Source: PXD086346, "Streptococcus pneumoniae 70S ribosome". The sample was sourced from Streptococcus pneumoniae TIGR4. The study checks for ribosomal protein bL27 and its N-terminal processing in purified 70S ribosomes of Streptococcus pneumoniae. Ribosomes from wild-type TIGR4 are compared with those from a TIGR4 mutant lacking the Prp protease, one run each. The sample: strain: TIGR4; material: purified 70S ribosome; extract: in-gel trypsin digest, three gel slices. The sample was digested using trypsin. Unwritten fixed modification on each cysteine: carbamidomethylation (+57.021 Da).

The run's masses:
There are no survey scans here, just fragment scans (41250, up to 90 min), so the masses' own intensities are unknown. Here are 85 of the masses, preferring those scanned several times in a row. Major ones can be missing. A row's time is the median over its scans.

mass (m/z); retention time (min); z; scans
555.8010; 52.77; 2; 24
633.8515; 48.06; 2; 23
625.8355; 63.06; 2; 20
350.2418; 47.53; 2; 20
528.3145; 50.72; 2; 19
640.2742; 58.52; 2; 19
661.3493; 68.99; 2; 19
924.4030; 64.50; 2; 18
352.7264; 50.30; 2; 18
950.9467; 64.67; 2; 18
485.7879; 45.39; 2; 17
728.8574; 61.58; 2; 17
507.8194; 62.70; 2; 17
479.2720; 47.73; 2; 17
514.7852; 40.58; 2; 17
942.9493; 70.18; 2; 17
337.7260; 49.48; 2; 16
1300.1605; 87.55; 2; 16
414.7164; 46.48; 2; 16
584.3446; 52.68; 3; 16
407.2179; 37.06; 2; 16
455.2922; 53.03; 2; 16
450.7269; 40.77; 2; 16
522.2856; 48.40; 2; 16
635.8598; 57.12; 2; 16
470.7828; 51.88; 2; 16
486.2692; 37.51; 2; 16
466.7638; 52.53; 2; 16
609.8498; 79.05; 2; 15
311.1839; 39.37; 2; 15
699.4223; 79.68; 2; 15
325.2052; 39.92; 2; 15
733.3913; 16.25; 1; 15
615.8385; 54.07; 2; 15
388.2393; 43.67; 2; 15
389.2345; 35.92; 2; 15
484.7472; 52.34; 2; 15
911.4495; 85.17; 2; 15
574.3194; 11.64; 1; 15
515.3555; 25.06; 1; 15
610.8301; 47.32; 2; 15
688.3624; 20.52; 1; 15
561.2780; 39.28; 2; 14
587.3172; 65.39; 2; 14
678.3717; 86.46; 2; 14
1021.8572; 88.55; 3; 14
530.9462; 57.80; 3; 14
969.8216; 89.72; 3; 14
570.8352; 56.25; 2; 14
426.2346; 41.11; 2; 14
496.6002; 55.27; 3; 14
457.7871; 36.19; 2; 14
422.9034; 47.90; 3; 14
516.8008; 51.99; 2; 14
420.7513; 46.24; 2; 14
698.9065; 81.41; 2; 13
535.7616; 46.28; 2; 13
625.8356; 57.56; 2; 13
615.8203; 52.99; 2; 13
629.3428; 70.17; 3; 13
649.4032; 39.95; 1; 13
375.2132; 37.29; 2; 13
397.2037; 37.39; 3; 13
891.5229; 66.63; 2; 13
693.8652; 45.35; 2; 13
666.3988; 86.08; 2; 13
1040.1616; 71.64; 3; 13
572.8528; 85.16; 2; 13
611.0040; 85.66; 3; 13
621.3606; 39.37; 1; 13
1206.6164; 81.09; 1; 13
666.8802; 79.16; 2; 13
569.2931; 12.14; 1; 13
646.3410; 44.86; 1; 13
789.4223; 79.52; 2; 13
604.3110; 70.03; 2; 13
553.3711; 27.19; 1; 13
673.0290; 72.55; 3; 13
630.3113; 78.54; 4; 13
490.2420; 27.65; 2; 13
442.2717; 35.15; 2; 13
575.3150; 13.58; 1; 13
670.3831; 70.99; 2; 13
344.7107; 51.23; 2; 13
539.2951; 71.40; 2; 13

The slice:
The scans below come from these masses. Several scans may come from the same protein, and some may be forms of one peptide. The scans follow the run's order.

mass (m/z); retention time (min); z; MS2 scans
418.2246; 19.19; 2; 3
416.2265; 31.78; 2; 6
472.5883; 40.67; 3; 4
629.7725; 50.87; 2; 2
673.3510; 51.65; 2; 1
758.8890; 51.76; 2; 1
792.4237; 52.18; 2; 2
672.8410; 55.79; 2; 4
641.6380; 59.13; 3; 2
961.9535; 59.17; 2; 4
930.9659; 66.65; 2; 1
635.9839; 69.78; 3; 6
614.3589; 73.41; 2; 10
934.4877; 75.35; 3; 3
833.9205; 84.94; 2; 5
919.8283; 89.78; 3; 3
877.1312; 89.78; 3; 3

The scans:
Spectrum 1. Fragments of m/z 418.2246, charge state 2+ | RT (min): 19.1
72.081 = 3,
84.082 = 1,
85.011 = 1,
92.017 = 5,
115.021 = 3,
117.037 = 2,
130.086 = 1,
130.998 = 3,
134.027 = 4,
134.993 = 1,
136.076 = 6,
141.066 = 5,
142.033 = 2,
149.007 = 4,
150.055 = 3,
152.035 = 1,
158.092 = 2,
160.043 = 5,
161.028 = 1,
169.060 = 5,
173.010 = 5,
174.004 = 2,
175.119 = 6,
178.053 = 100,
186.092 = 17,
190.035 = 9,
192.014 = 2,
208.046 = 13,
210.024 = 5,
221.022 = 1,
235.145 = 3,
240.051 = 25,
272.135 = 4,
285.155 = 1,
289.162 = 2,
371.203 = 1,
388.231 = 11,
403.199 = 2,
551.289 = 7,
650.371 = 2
Call: ANVYVNR 99%
From: Septation ring formation regulator EzrA (ezrA, Q97RK0)
Labelled peaks: 72.081 [imm(V)], 136.076 [imm(Y)], 158.092 [a2], 169.060 [b2-NH3], 175.119 [y1], 272.135 [y2-NH3], 285.155 [b3], 289.162 [y2], 371.203 [y3-NH3], 388.231 [y3], 551.289 [y4]

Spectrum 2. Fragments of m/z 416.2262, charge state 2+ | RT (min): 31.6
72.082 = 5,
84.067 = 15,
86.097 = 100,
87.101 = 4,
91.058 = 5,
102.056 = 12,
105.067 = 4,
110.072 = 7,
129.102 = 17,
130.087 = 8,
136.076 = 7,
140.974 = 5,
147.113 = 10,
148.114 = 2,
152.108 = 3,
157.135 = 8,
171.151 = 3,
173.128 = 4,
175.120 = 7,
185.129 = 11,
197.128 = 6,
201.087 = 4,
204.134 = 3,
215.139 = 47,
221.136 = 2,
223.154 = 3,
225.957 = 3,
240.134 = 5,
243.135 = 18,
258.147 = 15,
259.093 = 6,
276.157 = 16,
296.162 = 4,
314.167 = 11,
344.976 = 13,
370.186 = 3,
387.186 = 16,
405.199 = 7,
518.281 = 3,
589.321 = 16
Call: LEALEEK 99%
From: Septation ring formation regulator EzrA (ezrA, Q97RK0)
Labelled peaks: 86.097 [imm(L/I)], 87.101 [imm(L/I) isotope], 102.056 [imm(E)], 129.102 [y1-H2O], 130.087 [y1-NH3], 147.113 [y1], 157.135 [internal AL-CO], 185.129 [internal AL], 201.087 [internal EA], 215.139 [a2], 243.135 [b2], 258.147 [y2-H2O], 259.093 [internal EE], 276.157 [y2], 296.162 [b3-H2O], 314.167 [b3], 387.186 [y3-H2O], 405.199 [y3], 518.281 [y4], 589.321 [y5]

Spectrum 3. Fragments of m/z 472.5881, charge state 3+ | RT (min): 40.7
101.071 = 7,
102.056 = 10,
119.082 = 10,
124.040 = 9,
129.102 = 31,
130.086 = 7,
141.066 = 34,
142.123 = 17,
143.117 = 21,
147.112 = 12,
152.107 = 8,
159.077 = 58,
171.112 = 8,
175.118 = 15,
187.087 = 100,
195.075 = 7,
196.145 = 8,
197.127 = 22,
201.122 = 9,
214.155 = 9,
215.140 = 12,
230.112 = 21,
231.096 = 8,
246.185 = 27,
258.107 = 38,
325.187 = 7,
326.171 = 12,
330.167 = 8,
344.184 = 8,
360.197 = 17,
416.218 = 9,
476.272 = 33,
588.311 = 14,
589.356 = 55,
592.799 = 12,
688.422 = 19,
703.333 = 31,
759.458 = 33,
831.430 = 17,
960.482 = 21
Call: LTQIEKDDINAR 99%
From: Septation ring formation regulator EzrA (ezrA, Q97RK0)
Labelled peaks: 101.071 [imm(Q)], 102.056 [imm(E)], 175.118 [y1], 197.127 [b2-H2O], 215.140 [b2], 325.187 [b3-H2O], 326.171 [b3-NH3], 360.197 [y3], 416.218 [y7^2], 588.311 [y5], 592.799 [y10-NH3^2], 703.333 [y6], 831.430 [y7], 960.482 [y8]
Likely interfering peptide: GEAVITEVK (2+), giving 147.112 [y1], 258.107 [b3], 476.272 [y4], 589.356 [y5], 688.422 [y6], 759.458 [y7]

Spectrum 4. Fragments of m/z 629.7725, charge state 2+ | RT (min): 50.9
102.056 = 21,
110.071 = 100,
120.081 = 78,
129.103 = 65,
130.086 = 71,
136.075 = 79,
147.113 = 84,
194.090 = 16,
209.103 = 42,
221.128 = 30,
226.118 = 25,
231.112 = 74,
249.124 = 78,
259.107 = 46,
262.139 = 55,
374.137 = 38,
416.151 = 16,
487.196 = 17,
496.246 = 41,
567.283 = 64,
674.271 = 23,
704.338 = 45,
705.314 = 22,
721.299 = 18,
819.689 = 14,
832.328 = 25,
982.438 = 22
Call: EFDYHASFDK 99%
From: Septation ring formation regulator EzrA (ezrA, Q97RK0)
Labelled peaks: 102.056 [a1], 110.071 [imm(H)], 120.081 [imm(F)], 129.103 [y1-H2O], 130.086 [y1-NH3], 136.075 [imm(Y)], 147.113 [y1], 209.103 [internal HA], 249.124 [a2], 259.107 [b2-H2O], 262.139 [y2], 374.137 [b3-H2O], 487.196 [internal DYHA], 496.246 [y4], 567.283 [y5], 674.271 [b5-H2O], 704.338 [y6], 832.328 [b7-H2O], 982.438 [y8]

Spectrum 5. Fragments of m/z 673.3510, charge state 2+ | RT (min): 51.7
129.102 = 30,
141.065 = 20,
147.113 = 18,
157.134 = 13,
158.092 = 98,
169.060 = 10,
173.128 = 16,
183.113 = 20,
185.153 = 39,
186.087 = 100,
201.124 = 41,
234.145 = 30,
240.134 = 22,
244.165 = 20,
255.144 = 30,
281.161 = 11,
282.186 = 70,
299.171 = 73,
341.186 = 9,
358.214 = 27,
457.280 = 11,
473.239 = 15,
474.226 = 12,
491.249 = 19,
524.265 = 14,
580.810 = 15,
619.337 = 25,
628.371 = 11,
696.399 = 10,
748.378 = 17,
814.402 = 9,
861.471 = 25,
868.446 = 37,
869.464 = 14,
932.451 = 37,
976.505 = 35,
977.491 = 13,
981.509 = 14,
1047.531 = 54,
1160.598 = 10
Call: NALADLEKQESK 99%
From: Septation ring formation regulator EzrA (ezrA, Q97RK0)
Labelled peaks: 129.102 [y1-H2O], 147.113 [y1], 158.092 [a2], 169.060 [b2-NH3], 186.087 [b2], 234.145 [y2], 281.161 [b3-H2O], 299.171 [b3], 473.239 [y4-H2O], 474.226 [y4-NH3], 491.249 [y4], 524.265 [y9^2], 580.810 [y10^2], 619.337 [y5], 748.378 [y6], 861.471 [y7], 976.505 [y8], 1047.531 [y9], 1160.598 [y10]

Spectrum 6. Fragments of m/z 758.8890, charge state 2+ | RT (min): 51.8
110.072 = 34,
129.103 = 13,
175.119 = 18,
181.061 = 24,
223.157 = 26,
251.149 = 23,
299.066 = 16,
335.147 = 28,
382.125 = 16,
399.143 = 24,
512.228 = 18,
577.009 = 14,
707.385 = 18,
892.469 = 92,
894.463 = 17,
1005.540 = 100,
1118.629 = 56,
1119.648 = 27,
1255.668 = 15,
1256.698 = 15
Call: NM[Oxidation]HLIGQSQVAFR 99%
From: Septation ring formation regulator EzrA (ezrA, Q97RK0)
Labelled peaks: 110.072 [imm(H)], 175.119 [y1], 223.157 [internal HL-CO], 251.149 [internal HL], 335.147 [b3-CH4SO], 382.125 [b3-NH3], 399.143 [b3], 512.228 [b4], 707.385 [y6], 892.469 [y8], 1005.540 [y9], 1118.629 [y10], 1255.668 [y11]

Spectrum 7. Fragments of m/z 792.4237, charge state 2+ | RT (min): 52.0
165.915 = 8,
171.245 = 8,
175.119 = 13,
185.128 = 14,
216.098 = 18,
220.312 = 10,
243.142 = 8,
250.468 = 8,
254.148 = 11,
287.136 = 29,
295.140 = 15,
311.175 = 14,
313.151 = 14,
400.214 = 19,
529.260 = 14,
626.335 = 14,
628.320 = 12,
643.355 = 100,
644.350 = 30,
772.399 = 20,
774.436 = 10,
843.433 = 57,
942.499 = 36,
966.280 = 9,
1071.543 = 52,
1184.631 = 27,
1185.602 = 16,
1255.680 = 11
Call: ISQALEVAEPGVTNR 99%
From: Septation ring formation regulator EzrA (ezrA, Q97RK0)
Labelled peaks: 175.119 [y1], 185.128 [internal AL], 216.098 [internal SQ], 254.148 [internal PGV], 287.136 [internal SQA], 311.175 [b3-H2O], 400.214 [b4], 626.335 [y6-NH3], 643.355 [y6], 772.399 [y7], 843.433 [y8], 942.499 [y9], 1071.543 [y10], 1184.631 [y11], 1255.680 [y12]

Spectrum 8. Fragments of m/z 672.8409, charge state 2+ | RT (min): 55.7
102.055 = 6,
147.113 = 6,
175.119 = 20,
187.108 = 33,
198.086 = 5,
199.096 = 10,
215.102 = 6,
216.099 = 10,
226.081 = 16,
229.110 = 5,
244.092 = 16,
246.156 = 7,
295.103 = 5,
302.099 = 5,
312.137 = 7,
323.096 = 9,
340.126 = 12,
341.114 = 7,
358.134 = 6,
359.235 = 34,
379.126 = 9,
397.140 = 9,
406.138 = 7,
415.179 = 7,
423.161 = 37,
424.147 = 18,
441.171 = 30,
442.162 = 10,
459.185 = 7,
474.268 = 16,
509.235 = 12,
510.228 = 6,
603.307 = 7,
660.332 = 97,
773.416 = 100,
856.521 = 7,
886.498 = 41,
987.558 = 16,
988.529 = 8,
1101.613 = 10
Call: ENNTLLGEDIAR 99%
From: Septation ring formation regulator EzrA (ezrA, Q97RK0)
Labelled peaks: 102.055 [a1], 175.119 [y1], 216.099 [a2], 226.081 [b2-H2O], 244.092 [b2], 246.156 [y2], 302.099 [internal GED], 340.126 [b3-H2O], 341.114 [b3-NH3], 358.134 [b3], 359.235 [y3], 415.179 [internal LGED], 441.171 [b4-H2O], 442.162 [b4-NH3], 459.185 [b4], 474.268 [y4], 603.307 [y5], 660.332 [y6], 773.416 [y7], 886.498 [y8], 987.558 [y9]

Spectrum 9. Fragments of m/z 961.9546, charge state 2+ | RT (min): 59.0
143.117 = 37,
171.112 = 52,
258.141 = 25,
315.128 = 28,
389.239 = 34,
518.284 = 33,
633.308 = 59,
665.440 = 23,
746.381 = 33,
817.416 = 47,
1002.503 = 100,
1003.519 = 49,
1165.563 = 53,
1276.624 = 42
Call: VAENSEQYGQALDEIEK 99%
From: Septation ring formation regulator EzrA (ezrA, Q97RK0)
Labelled peaks: 143.117 [a2], 171.112 [b2], 258.141 [y2-H2O], 315.128 [internal AEN], 389.239 [y3], 518.284 [y4], 633.308 [y5], 746.381 [y6], 817.416 [y7], 1002.503 [y9], 1165.563 [y10], 1276.624 [y11-NH3]

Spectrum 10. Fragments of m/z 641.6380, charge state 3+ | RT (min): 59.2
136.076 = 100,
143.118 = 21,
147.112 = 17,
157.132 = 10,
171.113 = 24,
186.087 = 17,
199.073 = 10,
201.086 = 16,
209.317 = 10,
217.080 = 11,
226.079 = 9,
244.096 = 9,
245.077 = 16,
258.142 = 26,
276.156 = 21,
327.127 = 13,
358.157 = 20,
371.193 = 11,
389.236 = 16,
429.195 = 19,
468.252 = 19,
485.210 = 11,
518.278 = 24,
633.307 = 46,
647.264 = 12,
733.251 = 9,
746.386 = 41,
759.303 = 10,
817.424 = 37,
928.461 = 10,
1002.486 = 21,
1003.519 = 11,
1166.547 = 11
Same neutral mass as scan 9, at another charge and at about the same time. The peaks in common include that scan's b2, y3, y4, y5, y6, y7 and y9.
Call: VAENSEQYGQALDEIEK 99%
From: Septation ring formation regulator EzrA (ezrA, Q97RK0)
Labelled peaks: 136.076 [imm(Y)], 143.118 [a2], 147.112 [y1], 171.113 [b2], 186.087 [internal GQ], 201.086 [internal AE], 217.080 [internal SE], 245.077 [internal DE], 258.142 [y2-H2O], 276.156 [y2], 358.157 [internal LDE], 389.236 [y3], 429.195 [internal ALDE], 518.278 [y4], 633.307 [y5], 746.386 [y6], 817.424 [y7], 928.461 [y8-NH3], 1002.486 [y9]

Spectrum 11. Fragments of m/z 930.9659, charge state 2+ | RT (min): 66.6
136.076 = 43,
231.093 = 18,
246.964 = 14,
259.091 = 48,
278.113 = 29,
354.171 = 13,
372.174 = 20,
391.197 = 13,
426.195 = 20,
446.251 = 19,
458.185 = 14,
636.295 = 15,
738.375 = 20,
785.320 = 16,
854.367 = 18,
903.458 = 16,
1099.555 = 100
Call: EELYNLPVNDEVEAVK 90%
From: Septation ring formation regulator EzrA (ezrA, Q97RK0)
Labelled peaks: 136.076 [imm(Y)], 231.093 [a2], 259.091 [b2], 278.113 [internal YN], 354.171 [b3-H2O], 372.174 [b3], 391.197 [internal LYN], 426.195 [internal PVND], 458.185 [internal VNDE], 903.458 [y8], 1099.555 [y10]

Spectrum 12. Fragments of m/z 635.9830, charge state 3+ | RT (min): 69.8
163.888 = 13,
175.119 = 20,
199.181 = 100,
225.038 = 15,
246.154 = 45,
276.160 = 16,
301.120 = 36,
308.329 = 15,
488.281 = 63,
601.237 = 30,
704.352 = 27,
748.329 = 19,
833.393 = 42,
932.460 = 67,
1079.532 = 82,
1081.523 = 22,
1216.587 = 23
Call: LIDANYHFVETDIEAR 99%
From: Septation ring formation regulator EzrA (ezrA, Q97RK0)
Labelled peaks: 175.119 [y1], 199.181 [a2], 246.154 [y2], 488.281 [y4], 704.352 [y6], 833.393 [y7], 932.460 [y8], 1079.532 [y9], 1216.587 [y10]

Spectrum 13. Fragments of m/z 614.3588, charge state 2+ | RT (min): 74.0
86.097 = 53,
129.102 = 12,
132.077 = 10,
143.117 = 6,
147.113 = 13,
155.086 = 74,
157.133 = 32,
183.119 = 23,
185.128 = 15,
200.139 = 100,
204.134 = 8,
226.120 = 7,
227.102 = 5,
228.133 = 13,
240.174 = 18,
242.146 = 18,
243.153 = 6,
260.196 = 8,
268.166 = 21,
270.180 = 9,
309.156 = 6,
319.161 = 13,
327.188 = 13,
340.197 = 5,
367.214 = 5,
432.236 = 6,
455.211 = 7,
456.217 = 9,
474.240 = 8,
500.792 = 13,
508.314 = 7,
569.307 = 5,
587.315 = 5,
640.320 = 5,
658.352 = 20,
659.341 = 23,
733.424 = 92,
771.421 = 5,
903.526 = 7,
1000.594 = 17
Call: NLPGIPQTFLK 99%
From: Septation ring formation regulator EzrA (ezrA, Q97RK0)
Labelled peaks: 86.097 [imm(L/I)], 129.102 [y1-H2O], 147.113 [y1], 200.139 [a2], 226.120 [internal PQ], 228.133 [b2], 260.196 [y2], 268.166 [internal LPG], 367.214 [y6^2], 500.792 [y9^2], 508.314 [y4], 587.315 [internal PQTFL], 733.424 [y6], 903.526 [y8], 1000.594 [y9]

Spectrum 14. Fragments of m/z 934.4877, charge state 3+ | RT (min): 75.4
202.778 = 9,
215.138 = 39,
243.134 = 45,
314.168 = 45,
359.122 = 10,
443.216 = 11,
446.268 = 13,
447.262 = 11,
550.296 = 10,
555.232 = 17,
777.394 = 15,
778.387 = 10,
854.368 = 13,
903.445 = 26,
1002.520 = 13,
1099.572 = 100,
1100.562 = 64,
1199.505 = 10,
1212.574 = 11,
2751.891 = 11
Call: LEALEEKKEELYNLPVNDEVEAVK 90%
From: Septation ring formation regulator EzrA (ezrA, Q97RK0)
Labelled peaks: 215.138 [a2], 243.134 [b2], 314.168 [b3], 359.122 [internal NDE], 443.216 [y8-H2O^2], 446.268 [y4], 550.296 [y10^2], 903.445 [y8], 1002.520 [y9], 1099.572 [y10]

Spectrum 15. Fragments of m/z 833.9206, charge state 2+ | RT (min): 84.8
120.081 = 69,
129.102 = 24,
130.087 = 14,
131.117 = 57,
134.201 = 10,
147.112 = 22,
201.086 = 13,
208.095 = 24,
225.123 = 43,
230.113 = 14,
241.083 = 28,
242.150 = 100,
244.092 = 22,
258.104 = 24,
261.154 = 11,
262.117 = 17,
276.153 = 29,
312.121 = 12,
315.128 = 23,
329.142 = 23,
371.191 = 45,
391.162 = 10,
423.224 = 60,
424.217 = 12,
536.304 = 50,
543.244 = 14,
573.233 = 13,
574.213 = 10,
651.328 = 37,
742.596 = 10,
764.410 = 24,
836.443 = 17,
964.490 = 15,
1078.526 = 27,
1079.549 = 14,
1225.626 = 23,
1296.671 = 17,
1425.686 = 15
Call: IQEAFNEALDIFEK 99%
From: Septation ring formation regulator EzrA (ezrA, Q97RK0)
Labelled peaks: 120.081 [imm(F)], 129.102 [y1-H2O], 130.087 [y1-NH3], 147.112 [y1], 201.086 [internal EA], 225.123 [b2-NH3], 242.150 [b2], 244.092 [internal NE], 262.117 [internal FN], 276.153 [y2], 315.128 [internal NEA], 329.142 [internal QEA], 371.191 [b3], 391.162 [internal FNE], 423.224 [y3], 424.217 [b4-H2O], 536.304 [y4], 651.328 [y5], 764.410 [y6], 964.490 [y8], 1078.526 [y9], 1225.626 [y10], 1296.671 [y11], 1425.686 [y12]

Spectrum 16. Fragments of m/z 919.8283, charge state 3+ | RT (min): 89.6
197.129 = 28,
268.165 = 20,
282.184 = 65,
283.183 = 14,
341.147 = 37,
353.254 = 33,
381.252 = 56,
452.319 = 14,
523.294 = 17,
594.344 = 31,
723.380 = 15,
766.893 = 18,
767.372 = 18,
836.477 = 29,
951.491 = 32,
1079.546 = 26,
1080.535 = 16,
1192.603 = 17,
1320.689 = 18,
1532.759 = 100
Call: VPALVTTLSTELPDQLQDLEAGYRK 90%
From: Septation ring formation regulator EzrA (ezrA, Q97RK0)
Labelled peaks: 197.129 [b2], 268.165 [b3], 282.184 [internal PAL], 341.147 [internal PDQ], 353.254 [a4], 381.252 [b4], 523.294 [y4], 594.344 [y5], 723.380 [y6], 766.893 [y13^2], 836.477 [y7], 951.491 [y8], 1079.546 [y9], 1080.535 [y19-NH3^2], 1320.689 [y11], 1532.759 [y13]

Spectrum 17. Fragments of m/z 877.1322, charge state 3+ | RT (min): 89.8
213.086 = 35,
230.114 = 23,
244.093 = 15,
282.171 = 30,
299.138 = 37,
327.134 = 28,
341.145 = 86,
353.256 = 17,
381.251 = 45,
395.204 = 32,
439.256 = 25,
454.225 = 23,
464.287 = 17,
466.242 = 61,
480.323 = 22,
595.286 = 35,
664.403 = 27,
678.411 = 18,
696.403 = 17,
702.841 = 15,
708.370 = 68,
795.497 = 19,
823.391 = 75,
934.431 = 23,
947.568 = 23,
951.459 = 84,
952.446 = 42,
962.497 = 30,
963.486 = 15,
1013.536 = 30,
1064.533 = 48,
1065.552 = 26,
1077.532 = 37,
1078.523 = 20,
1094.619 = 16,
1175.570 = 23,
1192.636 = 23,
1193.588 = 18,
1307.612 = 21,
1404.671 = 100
Compared with scan 16, the neutral mass is about 128.09 Da lighter. Recurring here: that scan's b4. Shifted by that mass: that scan's y4 to 395.204 (y3 here), y6 to 595.286 (y5 here), y8 to 823.391 (y7 here), y9 to 951.459 (y8 here), y13 to 1404.671 (y12 here).
Call: VPALVTTLSTELPDQLQDLEAGYR 99%
From: Septation ring formation regulator EzrA (ezrA, Q97RK0)
Labelled peaks: 213.086 [internal PD], 244.093 [internal DQ], 341.145 [internal PDQ], 353.256 [a4], 381.251 [b4], 395.204 [y3], 466.242 [y4], 480.323 [b5], 595.286 [y5], 664.403 [b7-H2O], 702.841 [y12^2], 708.370 [y6], 795.497 [b8], 823.391 [y7], 934.431 [y8-NH3], 951.459 [y8], 1064.533 [y9], 1094.619 [b11-H2O], 1175.570 [y10-NH3], 1307.612 [y11], 1404.671 [y12]

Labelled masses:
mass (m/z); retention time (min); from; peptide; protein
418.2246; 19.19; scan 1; ANVYVNR; ezrA
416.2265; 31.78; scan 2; LEALEEK; ezrA
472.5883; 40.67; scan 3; LTQIEKDDINAR; ezrA
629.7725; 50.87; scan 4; EFDYHASFDK; ezrA
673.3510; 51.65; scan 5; NALADLEKQESK; ezrA
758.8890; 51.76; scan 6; NM[Oxidation]HLIGQSQVAFR; ezrA
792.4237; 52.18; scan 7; ISQALEVAEPGVTNR; ezrA
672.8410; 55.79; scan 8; ENNTLLGEDIAR; ezrA
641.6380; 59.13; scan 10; VAENSEQYGQALDEIEK; ezrA
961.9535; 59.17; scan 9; VAENSEQYGQALDEIEK; ezrA
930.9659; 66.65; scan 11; EELYNLPVNDEVEAVK; ezrA
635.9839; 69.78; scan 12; LIDANYHFVETDIEAR; ezrA
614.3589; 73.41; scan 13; NLPGIPQTFLK; ezrA
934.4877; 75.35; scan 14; LEALEEKKEELYNLPVNDEVEAVK; ezrA
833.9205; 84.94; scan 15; IQEAFNEALDIFEK; ezrA
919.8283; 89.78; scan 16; VPALVTTLSTELPDQLQDLEAGYRK; ezrA
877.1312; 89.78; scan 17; VPALVTTLSTELPDQLQDLEAGYR; ezrA

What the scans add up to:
- Scans 1, 2, 3, 4, 5, 6, 7, 8, 9, 10, 11, 12, 13, 14, 15, 16 and 17: 16 peptides of Septation ring formation regulator EzrA (ezrA, Q97RK0). These scans cover residues 35-71, 130-141, 160-176, 221-261, 328-339, 410-421, 424-430, 442-452 and 523-561 of its 575 residues.